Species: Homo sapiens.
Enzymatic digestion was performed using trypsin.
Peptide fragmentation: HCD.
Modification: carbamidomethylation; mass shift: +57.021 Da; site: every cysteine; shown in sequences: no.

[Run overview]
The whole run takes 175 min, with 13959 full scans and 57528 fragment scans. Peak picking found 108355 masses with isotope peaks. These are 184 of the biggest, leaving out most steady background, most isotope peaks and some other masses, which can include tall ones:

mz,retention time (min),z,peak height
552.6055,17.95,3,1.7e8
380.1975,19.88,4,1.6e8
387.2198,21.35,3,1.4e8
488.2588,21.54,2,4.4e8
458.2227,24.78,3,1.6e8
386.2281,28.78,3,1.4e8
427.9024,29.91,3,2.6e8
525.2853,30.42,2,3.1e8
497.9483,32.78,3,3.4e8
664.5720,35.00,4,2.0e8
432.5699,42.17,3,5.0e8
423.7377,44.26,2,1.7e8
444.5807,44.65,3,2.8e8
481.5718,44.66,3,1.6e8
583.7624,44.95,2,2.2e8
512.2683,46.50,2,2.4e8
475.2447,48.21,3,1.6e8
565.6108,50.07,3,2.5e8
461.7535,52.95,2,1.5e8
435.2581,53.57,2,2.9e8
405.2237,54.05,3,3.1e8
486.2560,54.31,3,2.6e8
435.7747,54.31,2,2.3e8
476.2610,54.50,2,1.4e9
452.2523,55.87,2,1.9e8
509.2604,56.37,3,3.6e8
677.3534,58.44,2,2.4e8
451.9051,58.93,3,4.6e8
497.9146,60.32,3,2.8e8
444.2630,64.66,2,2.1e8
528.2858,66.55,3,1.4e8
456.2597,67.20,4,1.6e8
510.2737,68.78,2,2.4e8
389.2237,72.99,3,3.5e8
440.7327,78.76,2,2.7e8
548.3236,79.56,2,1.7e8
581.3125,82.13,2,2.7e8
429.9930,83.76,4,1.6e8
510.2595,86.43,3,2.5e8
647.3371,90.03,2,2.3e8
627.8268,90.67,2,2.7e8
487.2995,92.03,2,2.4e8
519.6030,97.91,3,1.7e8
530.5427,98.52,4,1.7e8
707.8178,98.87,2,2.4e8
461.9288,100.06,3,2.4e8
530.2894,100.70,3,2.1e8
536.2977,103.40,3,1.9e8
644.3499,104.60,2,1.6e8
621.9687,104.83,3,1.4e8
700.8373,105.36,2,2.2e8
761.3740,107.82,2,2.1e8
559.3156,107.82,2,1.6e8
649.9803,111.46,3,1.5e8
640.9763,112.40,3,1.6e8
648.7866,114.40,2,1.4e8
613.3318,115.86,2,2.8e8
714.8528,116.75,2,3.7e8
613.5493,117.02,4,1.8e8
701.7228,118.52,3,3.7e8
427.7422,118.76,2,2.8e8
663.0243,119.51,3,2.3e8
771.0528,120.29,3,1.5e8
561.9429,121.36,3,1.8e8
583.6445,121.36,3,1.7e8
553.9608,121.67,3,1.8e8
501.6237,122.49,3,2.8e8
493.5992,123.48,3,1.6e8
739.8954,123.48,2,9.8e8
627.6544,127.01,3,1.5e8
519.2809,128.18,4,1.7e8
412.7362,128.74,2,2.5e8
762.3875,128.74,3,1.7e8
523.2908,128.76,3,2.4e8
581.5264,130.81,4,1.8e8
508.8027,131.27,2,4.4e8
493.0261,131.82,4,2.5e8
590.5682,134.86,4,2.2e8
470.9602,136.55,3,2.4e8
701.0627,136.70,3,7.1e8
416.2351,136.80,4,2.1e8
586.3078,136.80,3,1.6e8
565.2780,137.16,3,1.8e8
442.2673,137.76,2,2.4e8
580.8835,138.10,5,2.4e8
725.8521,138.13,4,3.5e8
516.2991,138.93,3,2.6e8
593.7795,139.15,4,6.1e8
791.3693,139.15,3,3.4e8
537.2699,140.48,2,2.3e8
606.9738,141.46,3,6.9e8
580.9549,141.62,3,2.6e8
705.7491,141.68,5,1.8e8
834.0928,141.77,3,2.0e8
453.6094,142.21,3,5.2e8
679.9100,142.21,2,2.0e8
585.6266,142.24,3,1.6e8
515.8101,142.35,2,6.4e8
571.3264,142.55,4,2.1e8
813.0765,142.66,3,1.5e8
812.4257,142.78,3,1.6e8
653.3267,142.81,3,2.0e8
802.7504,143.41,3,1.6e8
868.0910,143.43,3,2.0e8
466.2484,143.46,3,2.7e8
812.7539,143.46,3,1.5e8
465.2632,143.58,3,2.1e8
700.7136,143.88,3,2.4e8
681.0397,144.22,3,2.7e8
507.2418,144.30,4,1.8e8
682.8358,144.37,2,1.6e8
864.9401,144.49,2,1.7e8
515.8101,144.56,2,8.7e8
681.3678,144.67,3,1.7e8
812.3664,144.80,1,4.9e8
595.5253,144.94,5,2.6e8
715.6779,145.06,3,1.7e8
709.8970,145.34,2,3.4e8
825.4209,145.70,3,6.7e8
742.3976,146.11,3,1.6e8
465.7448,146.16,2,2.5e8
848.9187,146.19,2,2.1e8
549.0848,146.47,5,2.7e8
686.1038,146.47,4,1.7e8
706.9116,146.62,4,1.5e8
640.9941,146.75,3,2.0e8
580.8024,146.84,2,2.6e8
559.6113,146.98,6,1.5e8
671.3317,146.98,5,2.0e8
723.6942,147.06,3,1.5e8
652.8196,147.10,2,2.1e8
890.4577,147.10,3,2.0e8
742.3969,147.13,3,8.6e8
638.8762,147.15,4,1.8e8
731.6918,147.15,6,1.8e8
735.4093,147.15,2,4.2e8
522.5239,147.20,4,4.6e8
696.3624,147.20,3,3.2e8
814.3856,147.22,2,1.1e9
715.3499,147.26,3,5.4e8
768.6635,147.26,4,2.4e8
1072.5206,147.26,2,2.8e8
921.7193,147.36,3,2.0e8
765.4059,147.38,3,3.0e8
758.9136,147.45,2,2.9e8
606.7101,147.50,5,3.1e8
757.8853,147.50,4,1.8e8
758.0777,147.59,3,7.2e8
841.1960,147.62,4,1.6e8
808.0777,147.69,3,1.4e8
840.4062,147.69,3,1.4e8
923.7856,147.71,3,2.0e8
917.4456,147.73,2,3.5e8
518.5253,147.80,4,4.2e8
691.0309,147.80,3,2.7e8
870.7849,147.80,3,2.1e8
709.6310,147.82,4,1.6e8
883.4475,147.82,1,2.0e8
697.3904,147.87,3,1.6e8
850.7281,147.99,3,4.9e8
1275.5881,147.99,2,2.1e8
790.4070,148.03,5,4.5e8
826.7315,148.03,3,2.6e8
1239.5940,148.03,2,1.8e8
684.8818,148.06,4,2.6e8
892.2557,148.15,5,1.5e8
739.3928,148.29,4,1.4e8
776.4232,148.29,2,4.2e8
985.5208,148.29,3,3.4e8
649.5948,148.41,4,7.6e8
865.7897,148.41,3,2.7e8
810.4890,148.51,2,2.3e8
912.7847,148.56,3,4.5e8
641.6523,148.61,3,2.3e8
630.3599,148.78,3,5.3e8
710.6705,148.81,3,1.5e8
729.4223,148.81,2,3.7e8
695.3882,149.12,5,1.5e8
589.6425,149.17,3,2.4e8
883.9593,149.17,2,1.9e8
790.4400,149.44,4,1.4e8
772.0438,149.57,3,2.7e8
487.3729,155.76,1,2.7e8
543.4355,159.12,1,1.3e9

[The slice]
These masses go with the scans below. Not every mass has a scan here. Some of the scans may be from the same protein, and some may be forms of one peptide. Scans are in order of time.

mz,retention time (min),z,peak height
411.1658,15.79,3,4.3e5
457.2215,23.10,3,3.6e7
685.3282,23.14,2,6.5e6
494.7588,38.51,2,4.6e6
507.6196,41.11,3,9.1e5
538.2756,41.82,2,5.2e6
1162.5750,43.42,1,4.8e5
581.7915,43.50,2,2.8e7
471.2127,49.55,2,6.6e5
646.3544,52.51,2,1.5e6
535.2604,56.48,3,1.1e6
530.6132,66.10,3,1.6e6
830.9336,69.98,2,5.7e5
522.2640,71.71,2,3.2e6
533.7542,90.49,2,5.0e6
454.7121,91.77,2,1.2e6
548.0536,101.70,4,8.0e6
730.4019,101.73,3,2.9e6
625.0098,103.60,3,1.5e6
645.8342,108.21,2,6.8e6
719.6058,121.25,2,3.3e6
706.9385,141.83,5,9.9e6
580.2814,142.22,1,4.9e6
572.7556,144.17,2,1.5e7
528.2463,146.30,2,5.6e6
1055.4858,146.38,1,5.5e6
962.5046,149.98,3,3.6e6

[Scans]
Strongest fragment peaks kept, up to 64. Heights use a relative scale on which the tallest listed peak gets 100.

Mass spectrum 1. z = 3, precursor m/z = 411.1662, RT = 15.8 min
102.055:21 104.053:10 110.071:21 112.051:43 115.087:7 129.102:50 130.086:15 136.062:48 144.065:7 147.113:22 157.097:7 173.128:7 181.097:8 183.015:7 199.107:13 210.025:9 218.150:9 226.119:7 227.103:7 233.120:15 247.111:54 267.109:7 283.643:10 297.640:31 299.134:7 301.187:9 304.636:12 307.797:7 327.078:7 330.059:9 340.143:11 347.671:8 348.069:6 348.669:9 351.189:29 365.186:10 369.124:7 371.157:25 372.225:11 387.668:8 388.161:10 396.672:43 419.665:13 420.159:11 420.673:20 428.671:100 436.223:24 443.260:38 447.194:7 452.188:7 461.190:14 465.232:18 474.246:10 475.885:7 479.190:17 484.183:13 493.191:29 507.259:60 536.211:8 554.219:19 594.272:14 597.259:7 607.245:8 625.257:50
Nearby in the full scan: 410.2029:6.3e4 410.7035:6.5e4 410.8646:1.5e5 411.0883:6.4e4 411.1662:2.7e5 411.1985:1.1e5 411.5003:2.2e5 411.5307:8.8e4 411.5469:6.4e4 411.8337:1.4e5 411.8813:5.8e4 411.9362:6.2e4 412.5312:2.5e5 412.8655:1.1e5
Marked peaks:
102.055 imm. E
104.053 imm. M
110.071 imm. H
233.120 b4²⁺
247.111 y2
297.640 b5²⁺
351.189 b3
371.157 b6²⁺
419.665 b7-H2O²⁺
420.159 b7-NH3²⁺
428.671 b7²⁺
465.232 b4
484.183 b8-H2O²⁺
493.191 b8²⁺
594.272 b5
Leading candidate: RGHNEM(ox)DEPM, confident
From: 2-oxoglutarate dehydrogenase-like, mitochondrial (OGDHL, Q9ULD0)

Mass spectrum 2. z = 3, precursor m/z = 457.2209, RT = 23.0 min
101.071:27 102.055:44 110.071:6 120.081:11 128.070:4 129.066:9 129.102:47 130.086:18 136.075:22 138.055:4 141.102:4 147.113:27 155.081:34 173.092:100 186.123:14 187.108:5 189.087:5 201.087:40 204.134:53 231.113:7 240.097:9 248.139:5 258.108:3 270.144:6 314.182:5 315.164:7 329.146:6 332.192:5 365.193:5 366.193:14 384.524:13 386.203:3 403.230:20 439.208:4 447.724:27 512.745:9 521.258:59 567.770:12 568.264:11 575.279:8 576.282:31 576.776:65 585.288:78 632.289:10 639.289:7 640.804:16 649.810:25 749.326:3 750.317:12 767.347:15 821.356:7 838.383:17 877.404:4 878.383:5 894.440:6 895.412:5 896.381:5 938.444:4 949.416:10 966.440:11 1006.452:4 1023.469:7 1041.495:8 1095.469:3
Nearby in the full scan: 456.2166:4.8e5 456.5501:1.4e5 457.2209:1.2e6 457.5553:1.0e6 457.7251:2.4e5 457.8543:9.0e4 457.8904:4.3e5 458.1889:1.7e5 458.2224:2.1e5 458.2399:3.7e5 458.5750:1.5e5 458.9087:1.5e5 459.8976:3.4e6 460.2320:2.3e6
Marked peaks:
101.071 imm. Q
102.055 imm. E
120.081 imm. F
129.102 y1-H2O
130.086 y1-NH3
136.075 imm. Y
147.113 y1
173.092 a2
186.123 y2-H2O
187.108 y2-NH3
201.087 b2
204.134 y2
240.097 EQ-H2O internal
258.108 EQ internal
314.182 y3-H2O
315.164 y3-NH3
329.146 b3
332.192 y3
366.193 y7²⁺
386.203 y4-NH3
403.230 y4
439.208 y8-NH3²⁺
447.724 y8²⁺
512.745 y9-NH3²⁺
521.258 y9²⁺
575.279 y6
576.282 y10-H2O²⁺
576.776 y10-NH3²⁺
585.288 y10²⁺
640.804 y11-H2O²⁺
649.810 y11²⁺
894.440 y8
949.416 b8-H2O
Leading candidate: AEQFYRGDAQGK, confident
From: 2-oxoglutarate dehydrogenase-like, mitochondrial (OGDHL, Q9ULD0)

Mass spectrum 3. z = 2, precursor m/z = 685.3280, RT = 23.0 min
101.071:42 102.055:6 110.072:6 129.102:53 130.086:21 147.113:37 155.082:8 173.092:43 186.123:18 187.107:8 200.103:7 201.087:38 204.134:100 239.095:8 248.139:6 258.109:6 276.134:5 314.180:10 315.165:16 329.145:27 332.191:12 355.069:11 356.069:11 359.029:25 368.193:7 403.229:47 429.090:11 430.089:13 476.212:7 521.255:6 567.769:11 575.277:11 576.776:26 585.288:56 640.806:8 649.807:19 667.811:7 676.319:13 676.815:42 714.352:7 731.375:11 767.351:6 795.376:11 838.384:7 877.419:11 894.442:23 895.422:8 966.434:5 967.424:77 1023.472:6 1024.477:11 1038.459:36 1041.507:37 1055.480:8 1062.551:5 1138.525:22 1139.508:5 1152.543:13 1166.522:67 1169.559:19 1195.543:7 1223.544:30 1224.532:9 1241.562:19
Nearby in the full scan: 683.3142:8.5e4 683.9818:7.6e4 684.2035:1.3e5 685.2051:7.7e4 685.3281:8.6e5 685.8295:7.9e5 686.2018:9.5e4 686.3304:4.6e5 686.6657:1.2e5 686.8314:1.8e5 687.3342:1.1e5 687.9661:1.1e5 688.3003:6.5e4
Same neutral mass as scan 2, at another charge and at about the same time. The peaks in common include scan 2's y2, y3, y4, y6, y8, y9²⁺, y10²⁺ and y11²⁺.
Marked peaks:
101.071 imm. Q
102.055 imm. E
129.102 y1-H2O
130.086 y1-NH3
147.113 y1
173.092 a2
186.123 y2-H2O
187.107 y2-NH3
200.103 AQ internal
201.087 b2
204.134 y2
248.139 QF-CO internal
258.109 EQ internal
276.134 QF internal
314.180 y3-H2O
315.165 y3-NH3
329.145 b3
332.191 y3
403.229 y4
476.212 b4
521.255 y9²⁺
575.277 y6
576.776 y10-NH3²⁺
585.288 y10²⁺
640.806 y11-H2O²⁺
649.807 y11²⁺
676.319 p-H2O²⁺
676.815 p-NH3²⁺
714.352 y7-NH3
731.375 y7
795.376 b6
877.419 y8-NH3
894.442 y8
967.424 b8
1024.477 y9-NH3
1038.459 b9
1041.507 y9
1138.525 a10
1152.543 y10-NH3
1166.522 b10
1169.559 y10
1195.543 a11
1223.544 b11
Leading candidate: AEQFYRGDAQGK, confident
From: 2-oxoglutarate dehydrogenase-like, mitochondrial (OGDHL, Q9ULD0)

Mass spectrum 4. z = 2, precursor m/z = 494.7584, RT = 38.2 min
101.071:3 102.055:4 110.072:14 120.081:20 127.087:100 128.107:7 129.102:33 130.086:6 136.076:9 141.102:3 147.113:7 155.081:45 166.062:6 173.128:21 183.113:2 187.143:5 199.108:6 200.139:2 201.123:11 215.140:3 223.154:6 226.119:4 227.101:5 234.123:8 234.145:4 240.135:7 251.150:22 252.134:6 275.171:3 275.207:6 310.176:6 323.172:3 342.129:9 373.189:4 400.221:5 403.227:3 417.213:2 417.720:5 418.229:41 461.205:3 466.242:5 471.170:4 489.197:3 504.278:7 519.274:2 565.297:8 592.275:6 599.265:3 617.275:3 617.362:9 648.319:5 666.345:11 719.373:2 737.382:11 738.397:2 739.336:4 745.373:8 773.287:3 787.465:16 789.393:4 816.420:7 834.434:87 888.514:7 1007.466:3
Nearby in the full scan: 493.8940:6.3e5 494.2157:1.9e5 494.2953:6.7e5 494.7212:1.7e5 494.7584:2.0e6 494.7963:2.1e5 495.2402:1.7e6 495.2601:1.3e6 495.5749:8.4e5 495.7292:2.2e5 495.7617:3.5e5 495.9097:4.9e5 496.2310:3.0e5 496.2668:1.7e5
Marked peaks:
120.081 imm. F
127.087 a2
129.102 y1-H2O
130.086 y1-NH3
147.113 y1
155.081 b2
234.123 b3-H2O
234.145 y2
252.134 b3
323.172 b4
400.221 y4-H2O
417.213 PATF internal
417.720 y8²⁺
418.229 y4
466.242 y9²⁺
565.297 y5
666.345 y6
719.373 y7-H2O
737.382 y7
816.420 y8-H2O
834.434 y8
Leading candidate: GPPATFPSSK, confident
From: 2-oxoglutarate dehydrogenase-like, mitochondrial (OGDHL, Q9ULD0)

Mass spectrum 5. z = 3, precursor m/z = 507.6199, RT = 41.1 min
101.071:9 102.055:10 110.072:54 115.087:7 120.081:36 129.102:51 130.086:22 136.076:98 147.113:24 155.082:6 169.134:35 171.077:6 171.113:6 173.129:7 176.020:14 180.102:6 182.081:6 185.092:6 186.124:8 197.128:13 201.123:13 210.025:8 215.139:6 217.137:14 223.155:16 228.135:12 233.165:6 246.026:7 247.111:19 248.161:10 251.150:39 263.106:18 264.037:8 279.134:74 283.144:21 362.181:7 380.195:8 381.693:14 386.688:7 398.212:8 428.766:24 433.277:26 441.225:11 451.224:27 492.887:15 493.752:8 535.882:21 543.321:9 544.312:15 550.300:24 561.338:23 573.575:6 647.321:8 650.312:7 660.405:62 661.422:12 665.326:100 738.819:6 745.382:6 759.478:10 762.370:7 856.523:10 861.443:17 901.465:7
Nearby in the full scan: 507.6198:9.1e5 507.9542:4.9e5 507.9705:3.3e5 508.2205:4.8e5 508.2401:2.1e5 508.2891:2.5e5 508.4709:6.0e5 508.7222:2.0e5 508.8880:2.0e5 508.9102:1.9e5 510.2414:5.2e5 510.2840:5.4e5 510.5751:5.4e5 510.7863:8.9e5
Marked peaks:
101.071 imm. Q
102.055 imm. E
110.072 imm. H
129.102 y1-H2O
130.086 y1-NH3
147.113 y1
169.134 PV-CO internal
171.113 AV internal
186.124 GK internal
197.128 PV internal
223.155 a2
228.135 VQ internal
248.161 y2
251.150 b2
362.181 b3-H2O
380.195 b3
381.693 b7²⁺
428.766 y8²⁺
433.277 y4
451.224 b4
543.321 y5-H2O
544.312 y5-NH3
550.300 b5
561.338 y5
647.321 b6-H2O
660.405 y6
665.326 b6
759.478 y7
762.370 b7
856.523 y8
861.443 b8
Leading candidate: HLEAVDPVVQGKTK, confident
From: 2-oxoglutarate dehydrogenase-like, mitochondrial (OGDHL, Q9ULD0)

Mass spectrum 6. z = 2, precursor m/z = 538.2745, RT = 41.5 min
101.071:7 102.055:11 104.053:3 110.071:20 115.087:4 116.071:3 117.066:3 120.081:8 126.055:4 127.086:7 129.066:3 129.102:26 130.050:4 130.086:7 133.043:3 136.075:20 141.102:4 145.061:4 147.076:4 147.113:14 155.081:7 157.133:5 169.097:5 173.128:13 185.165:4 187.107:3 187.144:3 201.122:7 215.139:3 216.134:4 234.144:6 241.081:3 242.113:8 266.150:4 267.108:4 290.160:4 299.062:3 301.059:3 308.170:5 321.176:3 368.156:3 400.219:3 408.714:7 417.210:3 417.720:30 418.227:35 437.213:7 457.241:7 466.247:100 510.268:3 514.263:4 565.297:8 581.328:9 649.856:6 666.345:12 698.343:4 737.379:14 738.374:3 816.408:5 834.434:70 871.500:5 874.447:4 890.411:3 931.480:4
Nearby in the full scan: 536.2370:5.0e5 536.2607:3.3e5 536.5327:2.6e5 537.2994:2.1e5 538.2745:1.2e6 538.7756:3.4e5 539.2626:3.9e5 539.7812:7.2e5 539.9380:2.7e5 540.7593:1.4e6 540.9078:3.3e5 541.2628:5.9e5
Compared with scan 4, this peptide measures about 87.03 Da heavier. Recurring here: that scan's y2, y4, y5, y6, y7, y8, y8²⁺ and y9²⁺. Shifted by that mass: scan 4's b2 to 242.113 (b3 here).
Marked peaks:
117.066 a2
120.081 imm. F
127.086 GP-CO internal
129.102 y1-H2O
130.086 y1-NH3
141.102 PA-CO internal
145.061 b2
147.113 y1
155.081 GP internal
169.097 PA internal
216.134 y2-H2O
234.144 y2
242.113 b3
266.150 PPA internal
321.176 y3
400.219 y4-H2O
408.714 y8-H2O²⁺
417.210 PATF internal
417.720 y8²⁺
418.227 y4
457.241 y9-H2O²⁺
466.247 y9²⁺
514.263 PPATF internal
565.297 y5
666.345 y6
737.379 y7
834.434 y8
931.480 y9
Leading candidate: SGPPATFPSSK, confident
From: 2-oxoglutarate dehydrogenase-like, mitochondrial (OGDHL, Q9ULD0)

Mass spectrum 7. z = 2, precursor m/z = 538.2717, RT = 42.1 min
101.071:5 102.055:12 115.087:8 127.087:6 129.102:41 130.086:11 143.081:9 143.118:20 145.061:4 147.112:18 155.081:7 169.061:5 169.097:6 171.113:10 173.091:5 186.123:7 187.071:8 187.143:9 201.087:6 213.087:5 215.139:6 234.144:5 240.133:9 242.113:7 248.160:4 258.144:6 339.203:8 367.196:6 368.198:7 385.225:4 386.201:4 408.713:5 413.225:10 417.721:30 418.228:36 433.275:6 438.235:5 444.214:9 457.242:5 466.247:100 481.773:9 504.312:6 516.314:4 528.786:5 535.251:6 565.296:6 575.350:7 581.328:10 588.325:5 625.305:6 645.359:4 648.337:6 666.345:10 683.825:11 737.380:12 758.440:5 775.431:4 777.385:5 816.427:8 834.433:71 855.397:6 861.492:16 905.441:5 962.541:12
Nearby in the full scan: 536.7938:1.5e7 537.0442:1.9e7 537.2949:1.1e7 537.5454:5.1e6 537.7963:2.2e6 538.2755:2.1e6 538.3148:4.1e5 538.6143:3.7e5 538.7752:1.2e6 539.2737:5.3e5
The same precursor as scan 6. Recurring here: that scan's y2, y4, y5, y6, y7, y8, y8²⁺ and y9²⁺.
Marked peaks:
127.087 GP-CO internal
129.102 y1-H2O
130.086 y1-NH3
145.061 b2
147.112 y1
155.081 GP internal
169.097 PA internal
173.091 AT internal
234.144 y2
242.113 b3
367.196 PPAT internal
408.713 y8-H2O²⁺
417.721 y8²⁺
418.228 y4
457.242 y9-H2O²⁺
466.247 y9²⁺
565.296 y5
648.337 y6-H2O
666.345 y6
737.380 y7
816.427 y8-H2O
834.433 y8
Leading candidate: SGPPATFPSSK, confident
From: 2-oxoglutarate dehydrogenase-like, mitochondrial (OGDHL, Q9ULD0)

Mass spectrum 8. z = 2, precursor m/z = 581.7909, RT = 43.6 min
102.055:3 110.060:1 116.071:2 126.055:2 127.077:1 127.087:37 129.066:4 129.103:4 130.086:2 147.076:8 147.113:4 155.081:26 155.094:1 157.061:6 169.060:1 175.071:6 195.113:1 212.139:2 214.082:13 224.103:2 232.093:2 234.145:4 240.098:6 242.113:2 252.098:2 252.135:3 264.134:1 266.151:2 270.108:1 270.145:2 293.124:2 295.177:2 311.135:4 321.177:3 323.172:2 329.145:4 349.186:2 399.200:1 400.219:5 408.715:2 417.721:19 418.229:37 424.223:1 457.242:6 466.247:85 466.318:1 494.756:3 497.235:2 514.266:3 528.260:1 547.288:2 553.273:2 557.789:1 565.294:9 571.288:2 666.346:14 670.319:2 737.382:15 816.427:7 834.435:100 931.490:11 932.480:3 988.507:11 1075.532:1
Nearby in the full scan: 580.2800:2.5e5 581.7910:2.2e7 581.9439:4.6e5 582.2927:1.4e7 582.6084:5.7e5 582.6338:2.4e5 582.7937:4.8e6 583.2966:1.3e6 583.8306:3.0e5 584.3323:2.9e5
Relative to scan 6, this peptide measures about 87.03 Da heavier. The peaks in common include scan 6's y4, y5, y6, y7, y8, y8²⁺, y9 and y9²⁺. Moved by the same mass: that scan's b2 to 232.093 (b3 here), b3 to 329.145 (b4 here).
Marked peaks:
127.087 GP-CO internal
129.103 y1-H2O
130.086 y1-NH3
147.076 a2
147.113 y1
155.081 GP internal
157.061 b2-H2O
175.071 b2
195.113 PP internal
214.082 b3-H2O
224.103 SGP-H2O internal
232.093 b3
234.145 y2
242.113 SGP internal
252.135 GPP internal
266.151 PPA internal
270.145 PAT internal
311.135 b4-H2O
321.177 y3
323.172 GPPA internal
329.145 b4
400.219 y4-H2O
408.715 y8-H2O²⁺
417.721 y8²⁺
418.229 y4
457.242 y9-H2O²⁺
466.247 y9²⁺
494.756 y10²⁺
497.235 b6
514.266 PPATF internal
547.288 y5-H2O
565.294 y5
666.346 y6
737.382 y7
816.427 y8-H2O
834.435 y8
931.490 y9
988.507 y10
1075.532 y11
Leading candidate: SSGPPATFPSSK, confident
From: 2-oxoglutarate dehydrogenase-like, mitochondrial (OGDHL, Q9ULD0)

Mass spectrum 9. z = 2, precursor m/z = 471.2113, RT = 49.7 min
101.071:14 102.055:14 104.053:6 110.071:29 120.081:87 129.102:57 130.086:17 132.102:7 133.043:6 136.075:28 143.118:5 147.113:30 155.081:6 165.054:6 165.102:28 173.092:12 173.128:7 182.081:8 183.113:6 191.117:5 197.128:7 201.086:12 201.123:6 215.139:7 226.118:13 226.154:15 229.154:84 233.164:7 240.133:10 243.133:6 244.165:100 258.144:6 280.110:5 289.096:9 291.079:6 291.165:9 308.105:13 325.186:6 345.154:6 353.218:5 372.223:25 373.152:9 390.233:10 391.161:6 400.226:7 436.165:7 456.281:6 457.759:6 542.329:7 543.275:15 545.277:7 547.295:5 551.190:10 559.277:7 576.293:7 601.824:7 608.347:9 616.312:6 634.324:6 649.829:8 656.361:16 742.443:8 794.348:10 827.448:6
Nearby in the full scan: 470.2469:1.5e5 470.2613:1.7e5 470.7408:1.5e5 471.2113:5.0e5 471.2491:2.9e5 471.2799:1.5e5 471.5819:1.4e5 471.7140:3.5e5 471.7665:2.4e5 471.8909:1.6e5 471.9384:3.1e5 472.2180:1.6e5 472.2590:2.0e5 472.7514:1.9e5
Marked peaks:
101.071 imm. Q
120.081 imm. F
129.102 y1-H2O
130.086 y1-NH3
133.043 imm. C(cam)
147.113 y1
226.154 y2-H2O
244.165 y2
280.110 a2
308.105 b2
391.161 QFD internal
436.165 b3
551.190 CQFD internal
616.312 y5-H2O
634.324 y5
794.348 y6
Leading candidate: FCQFDPK, confident
From: 2-oxoglutarate dehydrogenase-like, mitochondrial (OGDHL, Q9ULD0)

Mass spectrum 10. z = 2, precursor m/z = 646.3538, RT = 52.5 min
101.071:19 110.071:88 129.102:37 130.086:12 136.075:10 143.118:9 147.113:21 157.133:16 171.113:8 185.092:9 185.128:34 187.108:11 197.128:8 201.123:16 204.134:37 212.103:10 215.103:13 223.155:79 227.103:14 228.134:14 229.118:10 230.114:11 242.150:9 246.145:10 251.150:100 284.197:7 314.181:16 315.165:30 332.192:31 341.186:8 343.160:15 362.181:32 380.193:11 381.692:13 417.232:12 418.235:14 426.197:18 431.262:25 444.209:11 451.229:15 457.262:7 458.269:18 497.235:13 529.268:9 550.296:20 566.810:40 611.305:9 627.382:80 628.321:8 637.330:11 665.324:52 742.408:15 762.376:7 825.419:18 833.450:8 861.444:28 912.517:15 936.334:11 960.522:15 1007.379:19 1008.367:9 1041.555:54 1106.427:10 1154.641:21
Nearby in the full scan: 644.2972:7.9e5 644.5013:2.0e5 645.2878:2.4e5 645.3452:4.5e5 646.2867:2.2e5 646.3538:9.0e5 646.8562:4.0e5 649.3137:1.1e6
Relative to scan 5, the neutral mass is about 229.14 Da lighter. Shared peaks include scan 5's b3, b4, b5, b6, b7, b7²⁺, b8 and y1. Shifted by that mass: scan 5's y4 to 204.134 (y2 here), y5 to 332.192 (y3 here), y6 to 431.262 (y4 here), y8 to 627.382 (y6 here).
Marked peaks:
101.071 imm. Q
110.071 imm. H
129.102 y1-H2O
130.086 y1-NH3
143.118 AV-CO internal
147.113 y1
171.113 AV internal
187.108 y2-NH3
197.128 PV internal
204.134 y2
215.103 VD internal
223.155 a2
228.134 VQ internal
251.150 b2
314.181 y3-H2O
315.165 y3-NH3
332.192 y3
362.181 b3-H2O
380.193 b3
381.692 b7²⁺
431.262 y4
451.229 b4
550.296 b5
627.382 y6
637.330 a6
665.324 b6
742.408 y7
762.376 b7
833.450 a8
861.444 b8
912.517 y9
960.522 b9
1041.555 y10
1154.641 y11
Leading candidate: HLEAVDPVVQGK, confident
From: 2-oxoglutarate dehydrogenase-like, mitochondrial (OGDHL, Q9ULD0)

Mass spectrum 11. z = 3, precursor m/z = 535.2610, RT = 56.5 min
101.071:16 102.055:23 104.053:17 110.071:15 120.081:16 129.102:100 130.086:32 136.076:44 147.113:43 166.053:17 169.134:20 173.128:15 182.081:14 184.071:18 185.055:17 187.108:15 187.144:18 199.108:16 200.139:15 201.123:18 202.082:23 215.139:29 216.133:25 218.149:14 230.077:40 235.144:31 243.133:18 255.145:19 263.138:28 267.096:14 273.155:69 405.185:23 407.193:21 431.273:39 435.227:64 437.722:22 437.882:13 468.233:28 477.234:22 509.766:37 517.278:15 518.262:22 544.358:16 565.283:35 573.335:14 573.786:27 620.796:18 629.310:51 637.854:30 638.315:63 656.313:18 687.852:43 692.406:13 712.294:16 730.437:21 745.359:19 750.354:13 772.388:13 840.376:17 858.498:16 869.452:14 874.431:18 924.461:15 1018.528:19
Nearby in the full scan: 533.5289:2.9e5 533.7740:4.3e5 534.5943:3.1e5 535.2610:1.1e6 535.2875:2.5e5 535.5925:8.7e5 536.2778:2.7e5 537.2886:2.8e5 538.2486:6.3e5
Marked peaks:
101.071 imm. Q
102.055 imm. E
129.102 y1-H2O
130.086 y1-NH3
147.113 y1
202.082 a2
230.077 b2
431.273 y3
509.766 y7²⁺
544.358 y4
565.283 y8-NH3²⁺
573.786 y8²⁺
629.310 y9-H2O²⁺
638.315 y9²⁺
687.852 y10²⁺
730.437 y5
745.359 y11²⁺
858.498 y6
1018.528 y7
Leading candidate: NDVEQCQWIRQK, confident
From: 2-oxoglutarate dehydrogenase-like, mitochondrial (OGDHL, Q9ULD0)

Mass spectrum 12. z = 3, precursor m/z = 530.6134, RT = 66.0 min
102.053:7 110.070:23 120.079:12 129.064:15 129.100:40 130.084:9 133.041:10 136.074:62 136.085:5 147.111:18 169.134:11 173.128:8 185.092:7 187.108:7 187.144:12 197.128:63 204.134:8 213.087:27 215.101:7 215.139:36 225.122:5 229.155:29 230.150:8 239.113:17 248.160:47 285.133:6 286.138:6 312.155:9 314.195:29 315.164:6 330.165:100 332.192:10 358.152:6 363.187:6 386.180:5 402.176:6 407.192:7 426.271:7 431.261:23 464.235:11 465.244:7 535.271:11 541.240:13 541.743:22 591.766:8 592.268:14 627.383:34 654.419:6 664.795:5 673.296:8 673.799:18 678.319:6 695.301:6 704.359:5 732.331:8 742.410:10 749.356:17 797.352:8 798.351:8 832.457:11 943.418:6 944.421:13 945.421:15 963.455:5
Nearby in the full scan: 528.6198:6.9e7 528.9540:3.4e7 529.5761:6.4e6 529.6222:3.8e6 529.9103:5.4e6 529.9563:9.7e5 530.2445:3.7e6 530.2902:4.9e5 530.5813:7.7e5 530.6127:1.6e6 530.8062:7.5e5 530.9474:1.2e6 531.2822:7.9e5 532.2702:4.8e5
Compared with scan 10, this peptide measures about 298.13 Da heavier. Shared peaks include scan 10's y1, y2, y3, y4, y6 and y7. Moved by the same mass: that scan's b3 to 678.319 (b6 here), b4 to 749.356 (b7 here), b6 to 963.455 (b9 here).
Marked peaks:
110.070 imm. H
130.084 y1-NH3
147.111 y1
187.108 y2-NH3
204.134 y2
286.138 AVD internal
312.155 VDP internal
314.195 y6²⁺
315.164 y3-NH3
332.192 y3
431.261 y4
627.383 y6
678.319 b6
732.331 b7-NH3
742.410 y7
749.356 b7
963.455 b9
Leading candidate: NPSHLEAVDPVVQGK, confident
From: 2-oxoglutarate dehydrogenase-like, mitochondrial (OGDHL, Q9ULD0)

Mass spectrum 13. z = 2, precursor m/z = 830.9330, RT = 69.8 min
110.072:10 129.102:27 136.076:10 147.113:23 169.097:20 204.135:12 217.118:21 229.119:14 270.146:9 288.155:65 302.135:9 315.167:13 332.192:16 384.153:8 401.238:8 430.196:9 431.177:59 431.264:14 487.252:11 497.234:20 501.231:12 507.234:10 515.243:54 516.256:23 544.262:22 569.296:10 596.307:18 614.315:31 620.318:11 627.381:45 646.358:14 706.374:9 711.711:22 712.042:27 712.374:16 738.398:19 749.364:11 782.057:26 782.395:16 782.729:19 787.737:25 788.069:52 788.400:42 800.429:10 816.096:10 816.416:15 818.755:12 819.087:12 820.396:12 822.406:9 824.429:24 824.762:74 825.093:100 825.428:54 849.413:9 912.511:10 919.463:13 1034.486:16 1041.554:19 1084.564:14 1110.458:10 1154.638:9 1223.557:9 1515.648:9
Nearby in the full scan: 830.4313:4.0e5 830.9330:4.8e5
Relative to scan 12, the neutral mass is about 71.03 Da heavier. Shared peaks include scan 12's y1, y2, y3, y4 and y6. Moved by the same mass: scan 12's b6 to 749.364 (b7 here), b7 to 820.396 (b8 here), b9 to 1034.486 (b10 here).
Marked peaks:
110.072 imm. H
129.102 y1-H2O
147.113 y1
204.135 y2
315.167 y3-NH3
332.192 y3
431.264 y4
507.234 b5
620.318 b6
627.381 y6
646.358 y12²⁺
738.398 y14²⁺
749.364 b7
820.396 b8
912.511 y9
919.463 b9
1034.486 b10
1041.554 y10
1154.638 y11
Leading candidate: ANPSHLEAVDPVVQGK, confident
From: 2-oxoglutarate dehydrogenase-like, mitochondrial (OGDHL, Q9ULD0)

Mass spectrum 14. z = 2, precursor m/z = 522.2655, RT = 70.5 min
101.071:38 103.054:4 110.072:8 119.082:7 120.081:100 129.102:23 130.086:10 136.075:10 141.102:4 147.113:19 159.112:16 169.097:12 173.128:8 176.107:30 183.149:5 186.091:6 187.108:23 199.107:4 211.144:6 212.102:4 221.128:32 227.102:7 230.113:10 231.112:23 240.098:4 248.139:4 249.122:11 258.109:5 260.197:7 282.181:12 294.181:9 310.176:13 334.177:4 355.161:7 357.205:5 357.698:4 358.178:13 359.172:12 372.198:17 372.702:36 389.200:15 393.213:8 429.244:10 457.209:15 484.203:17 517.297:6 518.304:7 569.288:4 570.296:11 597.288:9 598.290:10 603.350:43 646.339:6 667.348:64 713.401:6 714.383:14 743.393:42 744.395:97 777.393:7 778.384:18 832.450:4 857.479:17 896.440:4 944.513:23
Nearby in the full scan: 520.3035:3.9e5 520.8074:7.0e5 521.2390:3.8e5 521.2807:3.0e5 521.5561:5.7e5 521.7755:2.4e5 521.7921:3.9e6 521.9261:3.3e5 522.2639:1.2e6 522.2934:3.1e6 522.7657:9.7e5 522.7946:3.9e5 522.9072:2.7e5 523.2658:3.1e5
Marked peaks:
101.071 imm. Q
120.081 imm. F
129.102 y1-H2O
130.086 y1-NH3
136.075 imm. Y
147.113 y1
221.128 a2
231.112 b2-H2O
249.122 b2
310.176 y2
334.177 y5²⁺
358.178 PLM(ox) internal
359.172 b3-H2O
393.213 y3-CH4SO
457.209 y3
570.296 y4
603.350 y5-CH4SO
667.348 y5
778.384 y6-NH3
832.450 y7-CH4SO
Leading candidate: FTQPLM(ox)YK, confident
From: 2-oxoglutarate dehydrogenase-like, mitochondrial (OGDHL, Q9ULD0) (or a close relative)

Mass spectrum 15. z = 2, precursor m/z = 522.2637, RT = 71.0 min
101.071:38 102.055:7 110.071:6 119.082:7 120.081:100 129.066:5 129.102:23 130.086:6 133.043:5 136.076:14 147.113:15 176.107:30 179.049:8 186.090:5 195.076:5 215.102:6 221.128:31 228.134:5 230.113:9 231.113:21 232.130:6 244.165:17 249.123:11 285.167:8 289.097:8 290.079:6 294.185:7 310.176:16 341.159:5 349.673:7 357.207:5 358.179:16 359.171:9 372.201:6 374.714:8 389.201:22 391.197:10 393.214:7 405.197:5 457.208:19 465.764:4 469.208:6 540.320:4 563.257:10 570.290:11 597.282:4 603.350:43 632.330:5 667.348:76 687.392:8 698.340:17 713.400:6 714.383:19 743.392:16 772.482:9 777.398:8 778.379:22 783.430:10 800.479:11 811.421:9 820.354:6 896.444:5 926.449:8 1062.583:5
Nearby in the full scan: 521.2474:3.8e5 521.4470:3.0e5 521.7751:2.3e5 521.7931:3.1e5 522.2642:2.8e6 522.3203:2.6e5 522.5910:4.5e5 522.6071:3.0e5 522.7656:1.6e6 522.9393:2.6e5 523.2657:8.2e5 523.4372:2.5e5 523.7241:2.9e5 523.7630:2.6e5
The same precursor as scan 14. Recurring here: that scan's b2, y1, y2, y3, y4 and y5.
Marked peaks:
101.071 imm. Q
120.081 imm. F
129.102 y1-H2O
130.086 y1-NH3
136.076 imm. Y
147.113 y1
221.128 a2
230.113 TQ internal
231.113 b2-H2O
249.123 b2
310.176 y2
358.179 PLM(ox) internal
359.171 b3-H2O
393.214 y3-CH4SO
457.208 y3
570.290 y4
603.350 y5-CH4SO
667.348 y5
778.379 y6-NH3
Leading candidate: FTQPLM(ox)YK, confident
From: 2-oxoglutarate dehydrogenase-like, mitochondrial (OGDHL, Q9ULD0) (or a close relative)

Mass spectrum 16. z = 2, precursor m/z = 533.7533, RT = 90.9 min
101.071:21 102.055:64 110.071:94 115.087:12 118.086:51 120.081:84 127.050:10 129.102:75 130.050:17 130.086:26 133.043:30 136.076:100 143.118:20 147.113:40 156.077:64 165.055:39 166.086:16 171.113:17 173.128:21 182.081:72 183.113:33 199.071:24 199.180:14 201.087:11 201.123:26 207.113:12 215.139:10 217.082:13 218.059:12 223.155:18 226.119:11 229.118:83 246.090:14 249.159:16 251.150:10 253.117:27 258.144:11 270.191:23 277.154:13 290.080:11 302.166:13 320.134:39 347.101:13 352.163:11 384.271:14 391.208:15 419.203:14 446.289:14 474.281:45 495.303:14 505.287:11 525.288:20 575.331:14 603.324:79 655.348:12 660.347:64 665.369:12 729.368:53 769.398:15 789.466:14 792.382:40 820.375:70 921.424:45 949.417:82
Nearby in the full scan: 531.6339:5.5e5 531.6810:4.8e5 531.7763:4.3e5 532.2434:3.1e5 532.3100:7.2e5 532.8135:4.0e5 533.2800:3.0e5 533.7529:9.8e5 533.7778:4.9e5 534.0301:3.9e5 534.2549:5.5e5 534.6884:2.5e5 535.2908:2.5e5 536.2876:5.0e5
Marked peaks:
102.055 imm. E
118.086 y1
120.081 imm. F
133.043 imm. C(cam)
229.118 y2-H2O
302.166 b5²⁺
347.101 EGC internal
446.289 a4
474.281 b4
575.331 a5
603.324 b5
660.347 b6
792.382 a7
820.375 b7
921.424 a8
949.417 b8
Leading candidate: RFGLEGCEV, confident
From: 2-oxoglutarate dehydrogenase-like, mitochondrial (OGDHL, Q9ULD0) (or a close relative)

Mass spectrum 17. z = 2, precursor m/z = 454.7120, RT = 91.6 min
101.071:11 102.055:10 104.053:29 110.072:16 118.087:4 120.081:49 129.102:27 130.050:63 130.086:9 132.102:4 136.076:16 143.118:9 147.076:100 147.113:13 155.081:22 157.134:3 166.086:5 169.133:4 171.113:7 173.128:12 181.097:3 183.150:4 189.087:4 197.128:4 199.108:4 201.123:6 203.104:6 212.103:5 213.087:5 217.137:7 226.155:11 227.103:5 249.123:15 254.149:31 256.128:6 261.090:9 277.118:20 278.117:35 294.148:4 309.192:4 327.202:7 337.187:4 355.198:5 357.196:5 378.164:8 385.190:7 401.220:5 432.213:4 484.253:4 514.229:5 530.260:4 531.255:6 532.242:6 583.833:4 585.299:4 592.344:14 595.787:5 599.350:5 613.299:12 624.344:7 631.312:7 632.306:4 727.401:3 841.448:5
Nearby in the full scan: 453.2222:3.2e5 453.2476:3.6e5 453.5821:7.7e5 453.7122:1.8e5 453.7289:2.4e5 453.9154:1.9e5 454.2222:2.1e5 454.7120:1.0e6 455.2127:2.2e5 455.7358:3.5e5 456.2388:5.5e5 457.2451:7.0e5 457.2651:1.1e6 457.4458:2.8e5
Marked peaks:
101.071 imm. Q
102.055 imm. E
104.053 imm. M
120.081 imm. F
130.050 y1-NH3
147.076 y1
155.081 PG internal
171.113 TP-CO internal
181.097 TP-H2O internal
199.108 TP internal
249.123 a2
254.149 PGV internal
256.128 TPG internal
261.090 y2-NH3
277.118 b2
278.117 y2
355.198 TPGV internal
378.164 b3
385.190 PGVM internal
514.229 b5-H2O
531.255 y5
532.242 b5
613.299 b6-H2O
631.312 b6
632.306 y6
Leading candidate: FETPGVMQ, probable
From: 2-oxoglutarate dehydrogenase-like, mitochondrial (OGDHL, Q9ULD0)

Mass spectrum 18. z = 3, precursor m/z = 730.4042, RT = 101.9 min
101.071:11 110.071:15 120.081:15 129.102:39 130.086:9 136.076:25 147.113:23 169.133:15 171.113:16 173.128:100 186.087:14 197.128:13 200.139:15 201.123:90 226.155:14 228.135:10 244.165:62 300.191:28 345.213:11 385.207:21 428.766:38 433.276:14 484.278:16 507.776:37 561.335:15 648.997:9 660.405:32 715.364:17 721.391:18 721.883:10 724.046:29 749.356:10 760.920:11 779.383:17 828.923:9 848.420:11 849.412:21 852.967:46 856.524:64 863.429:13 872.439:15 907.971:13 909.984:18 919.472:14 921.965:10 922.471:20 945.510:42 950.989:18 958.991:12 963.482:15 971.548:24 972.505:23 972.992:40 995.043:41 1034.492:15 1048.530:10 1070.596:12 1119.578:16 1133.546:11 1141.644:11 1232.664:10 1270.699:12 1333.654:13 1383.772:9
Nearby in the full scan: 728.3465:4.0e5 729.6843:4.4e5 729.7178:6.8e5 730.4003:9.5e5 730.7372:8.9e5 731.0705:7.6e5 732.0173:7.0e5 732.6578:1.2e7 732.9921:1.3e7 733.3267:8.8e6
Relative to scan 5, the neutral mass is about 668.35 Da heavier. Shared peaks include scan 5's y1, y4, y5, y6, y8 and y8²⁺. Moved by the same mass: scan 5's b3 to 1048.530 (b10 here), b4 to 1119.578 (b11 here).
Marked peaks:
101.071 imm. Q
110.071 imm. H
129.102 y1-H2O
130.086 y1-NH3
147.113 y1
169.133 PV-CO internal
171.113 VA internal
173.128 a2
186.087 AN internal
197.128 PV internal
200.139 VQ-CO internal
201.123 b2
228.135 VQ internal
300.191 b3
428.766 y8²⁺
433.276 y4
561.335 y5
660.405 y6
760.920 y14²⁺
852.967 y16²⁺
856.524 y8
909.984 y17²⁺
945.510 y18²⁺
971.548 y9
995.043 y19²⁺
1048.530 b10
1119.578 b11
1141.644 y11
1270.699 y12
1383.772 y13
Leading candidate: SLVANPSHLEAVDPVVQGKTK, confident
From: 2-oxoglutarate dehydrogenase-like, mitochondrial (OGDHL, Q9ULD0)

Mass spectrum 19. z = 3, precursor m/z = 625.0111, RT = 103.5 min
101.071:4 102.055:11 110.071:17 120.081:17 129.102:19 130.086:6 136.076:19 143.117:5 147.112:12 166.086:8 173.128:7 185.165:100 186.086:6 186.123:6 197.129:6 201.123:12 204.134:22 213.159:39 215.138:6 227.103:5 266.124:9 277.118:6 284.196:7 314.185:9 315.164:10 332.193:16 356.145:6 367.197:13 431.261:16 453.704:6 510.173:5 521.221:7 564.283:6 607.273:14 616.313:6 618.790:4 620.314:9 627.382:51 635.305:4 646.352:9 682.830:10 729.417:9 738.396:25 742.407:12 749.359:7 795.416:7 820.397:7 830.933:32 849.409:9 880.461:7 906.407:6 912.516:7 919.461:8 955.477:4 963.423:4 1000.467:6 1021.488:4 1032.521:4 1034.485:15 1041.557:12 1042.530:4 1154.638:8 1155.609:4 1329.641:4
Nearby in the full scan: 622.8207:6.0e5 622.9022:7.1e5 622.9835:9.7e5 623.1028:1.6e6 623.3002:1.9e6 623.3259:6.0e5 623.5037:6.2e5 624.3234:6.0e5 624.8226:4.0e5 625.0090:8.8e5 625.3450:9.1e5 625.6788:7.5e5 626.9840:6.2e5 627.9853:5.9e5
Relative to scan 13, this peptide measures about 212.16 Da heavier. The peaks in common include scan 13's y3, y4, y6, y9, y10, y11, y12²⁺ and y14²⁺.
Marked peaks:
101.071 imm. Q
102.055 imm. E
110.071 imm. H
129.102 y1-H2O
130.086 y1-NH3
147.112 y1
185.165 a2
186.086 AN internal
186.123 y2-H2O
197.129 PV internal
204.134 y2
213.159 b2
284.196 b3
315.164 y3-NH3
332.193 y3
431.261 y4
627.382 y6
646.352 y12²⁺
738.396 y14²⁺
742.407 y7
795.416 y15²⁺
830.933 y16²⁺
880.461 y17²⁺
912.516 y9
1041.557 y10
1154.638 y11
Leading candidate: LVANPSHLEAVDPVVQGK, confident
From: 2-oxoglutarate dehydrogenase-like, mitochondrial (OGDHL, Q9ULD0)

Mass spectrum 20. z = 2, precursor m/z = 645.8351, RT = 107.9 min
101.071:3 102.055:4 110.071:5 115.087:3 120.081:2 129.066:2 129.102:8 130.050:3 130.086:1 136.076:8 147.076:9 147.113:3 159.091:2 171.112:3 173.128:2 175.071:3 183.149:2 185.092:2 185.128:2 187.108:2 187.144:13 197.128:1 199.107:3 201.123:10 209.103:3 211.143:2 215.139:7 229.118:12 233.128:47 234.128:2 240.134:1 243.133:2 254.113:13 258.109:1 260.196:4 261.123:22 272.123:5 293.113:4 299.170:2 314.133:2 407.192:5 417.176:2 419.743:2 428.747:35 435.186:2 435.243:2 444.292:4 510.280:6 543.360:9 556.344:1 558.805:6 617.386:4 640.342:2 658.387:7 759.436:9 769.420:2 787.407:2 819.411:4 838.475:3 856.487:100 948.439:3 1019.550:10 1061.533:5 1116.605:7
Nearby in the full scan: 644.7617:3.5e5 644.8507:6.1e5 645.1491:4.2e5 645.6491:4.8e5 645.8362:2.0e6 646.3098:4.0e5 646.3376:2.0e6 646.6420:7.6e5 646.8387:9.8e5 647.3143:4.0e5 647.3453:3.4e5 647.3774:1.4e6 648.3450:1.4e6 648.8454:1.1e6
Marked peaks:
136.076 imm. Y
147.076 a2
171.112 VA internal
175.071 b2
185.092 SP internal
199.107 PT internal
233.128 PY-CO internal
254.113 b3-H2O
261.123 PY internal
272.123 b3
314.133 PTD internal
407.192 a4
417.176 b4-H2O
419.743 y8-H2O²⁺
428.747 y8²⁺
435.186 b4
444.292 y4
510.280 y9²⁺
543.360 y5
558.805 y10²⁺
640.342 PTDVAR internal
658.387 y6
759.436 y7
838.475 y8-H2O
856.487 y8
1019.550 y9
1116.605 y10
Leading candidate: SSPYPTDVARVV, confident
From: 2-oxoglutarate dehydrogenase-like, mitochondrial (OGDHL, Q9ULD0) (or a close relative)

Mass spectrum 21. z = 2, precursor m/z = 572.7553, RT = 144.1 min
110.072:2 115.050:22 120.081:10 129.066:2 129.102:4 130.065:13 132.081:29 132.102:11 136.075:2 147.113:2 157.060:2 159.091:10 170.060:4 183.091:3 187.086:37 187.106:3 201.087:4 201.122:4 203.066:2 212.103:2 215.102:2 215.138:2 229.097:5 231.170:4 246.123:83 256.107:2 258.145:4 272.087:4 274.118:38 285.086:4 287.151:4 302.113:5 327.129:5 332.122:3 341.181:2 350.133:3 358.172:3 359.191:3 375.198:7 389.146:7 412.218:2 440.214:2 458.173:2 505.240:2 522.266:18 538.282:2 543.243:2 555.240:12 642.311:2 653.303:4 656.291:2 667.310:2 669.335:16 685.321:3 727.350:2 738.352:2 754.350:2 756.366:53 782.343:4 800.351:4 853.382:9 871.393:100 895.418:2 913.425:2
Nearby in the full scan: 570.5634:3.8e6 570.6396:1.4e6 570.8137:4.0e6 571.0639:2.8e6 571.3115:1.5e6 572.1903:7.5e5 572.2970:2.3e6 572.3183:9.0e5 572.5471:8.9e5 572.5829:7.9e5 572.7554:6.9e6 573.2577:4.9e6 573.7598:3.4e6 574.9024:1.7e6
Marked peaks:
120.081 imm. F
159.091 imm. W
201.087 y2-H2O
203.066 DS internal
246.123 a2
256.107 b2-H2O
274.118 b2
302.113 WD internal
332.122 DSF-H2O internal
350.133 DSF internal
358.172 y3-NH3
375.198 y3
389.146 b3
505.240 y4-NH3
522.266 y4
669.335 y5
738.352 y6-H2O
756.366 y6
853.382 y7-H2O
871.393 y7
Leading candidate: SWDSFFREA, confident
From: 2-oxoglutarate dehydrogenase-like, mitochondrial (OGDHL, Q9ULD0)

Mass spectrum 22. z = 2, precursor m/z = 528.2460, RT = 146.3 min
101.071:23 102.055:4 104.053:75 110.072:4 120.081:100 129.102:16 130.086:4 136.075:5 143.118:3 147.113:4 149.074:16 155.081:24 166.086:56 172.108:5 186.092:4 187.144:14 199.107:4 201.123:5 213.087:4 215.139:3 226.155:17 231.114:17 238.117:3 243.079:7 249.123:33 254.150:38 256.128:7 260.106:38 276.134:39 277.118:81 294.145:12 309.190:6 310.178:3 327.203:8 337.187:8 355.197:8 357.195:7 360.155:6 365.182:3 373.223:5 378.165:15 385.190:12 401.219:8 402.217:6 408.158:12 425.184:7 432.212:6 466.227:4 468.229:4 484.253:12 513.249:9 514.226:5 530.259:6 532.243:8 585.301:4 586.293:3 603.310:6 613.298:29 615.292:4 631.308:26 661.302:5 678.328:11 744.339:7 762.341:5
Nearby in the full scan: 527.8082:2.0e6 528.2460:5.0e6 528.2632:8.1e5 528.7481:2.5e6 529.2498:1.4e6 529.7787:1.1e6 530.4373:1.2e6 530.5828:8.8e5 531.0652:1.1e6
Relative to scan 17, this peptide measures about 147.07 Da heavier. Recurring here: that scan's b2, b3, b5 and b6. Moved by the same mass: scan 17's y1 to 294.145 (y2 here), y2 to 425.184 (y3 here), y5 to 678.328 (y6 here).
Marked peaks:
101.071 imm. Q
102.055 imm. E
104.053 imm. M
120.081 imm. F
155.081 PG internal
166.086 y1
199.107 TP internal
231.114 VM internal
238.117 TPG-H2O internal
249.123 a2
254.150 PGV internal
256.128 TPG internal
260.106 MQ internal
276.134 y2-H2O
277.118 b2
294.145 y2
355.197 TPGV internal
360.155 b3-H2O
378.165 b3
385.190 PGVM internal
408.158 y3-NH3
425.184 y3
513.249 PGVMQ internal
514.226 b5-H2O
532.243 b5
603.310 a6
613.298 b6-H2O
631.308 b6
661.302 y6-NH3
678.328 y6
744.339 b7-H2O
762.341 b7
Leading candidate: FETPGVMQF, confident
From: 2-oxoglutarate dehydrogenase-like, mitochondrial (OGDHL, Q9ULD0)

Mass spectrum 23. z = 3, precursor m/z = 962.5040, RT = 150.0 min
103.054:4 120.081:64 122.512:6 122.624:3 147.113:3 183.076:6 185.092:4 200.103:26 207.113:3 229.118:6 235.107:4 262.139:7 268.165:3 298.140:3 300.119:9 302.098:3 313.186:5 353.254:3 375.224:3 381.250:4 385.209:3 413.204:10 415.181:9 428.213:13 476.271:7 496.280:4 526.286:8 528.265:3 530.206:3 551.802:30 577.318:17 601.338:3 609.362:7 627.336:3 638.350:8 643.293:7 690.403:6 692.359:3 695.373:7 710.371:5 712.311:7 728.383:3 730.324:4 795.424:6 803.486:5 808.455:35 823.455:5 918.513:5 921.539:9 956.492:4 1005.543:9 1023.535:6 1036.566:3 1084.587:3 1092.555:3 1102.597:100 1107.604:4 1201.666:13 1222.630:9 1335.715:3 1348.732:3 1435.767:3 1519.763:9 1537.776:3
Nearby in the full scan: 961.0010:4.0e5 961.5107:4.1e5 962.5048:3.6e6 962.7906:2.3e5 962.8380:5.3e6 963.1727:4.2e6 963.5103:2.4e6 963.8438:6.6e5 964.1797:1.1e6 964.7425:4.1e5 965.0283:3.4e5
Marked peaks:
120.081 imm. F
147.113 y1
183.076 b2-NH3
185.092 PS internal
200.103 b2
207.113 SF-CO internal
229.118 LD internal
235.107 SF internal
262.139 y2
268.165 PLG internal
300.119 PSD internal
302.098 DAD internal
313.186 b3
375.224 y3
381.250 PLGI internal
413.204 PSDL internal
415.181 LDAD internal
428.213 b4
476.271 y4
526.286 PSDLI internal
551.802 y10²⁺
577.318 y5
601.338 y11²⁺
609.362 PLGILD internal
627.336 PSDLIT internal
638.350 b6
690.403 y6
695.373 b7
803.486 y7
808.455 b8
918.513 y8
921.539 b9
956.492 p-H2O³⁺
1005.543 y9
1036.566 b10
1084.587 y10-H2O
1102.597 y10
1107.604 b11
1201.666 y11
1222.630 b12
1335.715 b13
1348.732 y12
1435.767 y13
1519.763 b15-H2O
1537.776 b15
Leading candidate: AQLDPLGILDADLDSFVPSDLITTIDK, confident
From: 2-oxoglutarate dehydrogenase-like, mitochondrial (OGDHL, Q9ULD0)

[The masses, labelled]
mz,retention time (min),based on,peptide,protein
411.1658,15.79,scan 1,RGHNEM(ox)DEPM,OGDHL
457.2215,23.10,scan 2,AEQFYRGDAQGK,OGDHL
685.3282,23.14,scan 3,AEQFYRGDAQGK,OGDHL
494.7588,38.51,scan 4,GPPATFPSSK,OGDHL
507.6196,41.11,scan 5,HLEAVDPVVQGKTK,OGDHL
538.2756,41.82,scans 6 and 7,SGPPATFPSSK,OGDHL
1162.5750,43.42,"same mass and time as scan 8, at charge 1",SSGPPATFPSSK,OGDHL
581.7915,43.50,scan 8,SSGPPATFPSSK,OGDHL
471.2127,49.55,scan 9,FCQFDPK,OGDHL
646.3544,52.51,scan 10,HLEAVDPVVQGK,OGDHL
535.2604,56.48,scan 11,NDVEQCQWIRQK,OGDHL
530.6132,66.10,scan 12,NPSHLEAVDPVVQGK,OGDHL
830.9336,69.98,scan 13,ANPSHLEAVDPVVQGK,OGDHL
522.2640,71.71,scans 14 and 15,FTQPLM(ox)YK,OGDHL (or a close relative)
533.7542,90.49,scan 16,RFGLEGCEV,OGDHL (or a close relative)
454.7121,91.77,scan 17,FETPGVMQ,OGDHL
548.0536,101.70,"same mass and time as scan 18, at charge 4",SLVANPSHLEAVDPVVQGKTK,OGDHL
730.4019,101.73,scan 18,SLVANPSHLEAVDPVVQGKTK,OGDHL
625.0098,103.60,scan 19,LVANPSHLEAVDPVVQGK,OGDHL
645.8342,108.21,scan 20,SSPYPTDVARVV,OGDHL (or a close relative)
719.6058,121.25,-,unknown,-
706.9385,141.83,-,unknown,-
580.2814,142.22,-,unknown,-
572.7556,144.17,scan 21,SWDSFFREA,OGDHL
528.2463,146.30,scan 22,FETPGVMQF,OGDHL
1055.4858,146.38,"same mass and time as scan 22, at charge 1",FETPGVMQF,OGDHL
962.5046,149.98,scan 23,AQLDPLGILDADLDSFVPSDLITTIDK,OGDHL

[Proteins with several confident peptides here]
- Scans 1, 2, 3, 4, 5, 6, 7, 8, 9, 10, 11, 12, 13, 14, 15, 16, 17, 18, 19, 20, 21, 22 and 23: 20 peptides of 2-oxoglutarate dehydrogenase-like, mitochondrial (OGDHL, Q9ULD0). These scans cover residues 33-44, 69-77, 132-158, 213-233, 264-272, 317-323, 356-388, 444-455 and 498-515 of its 1010 residues. 3 of the peptides could also come from a close relative.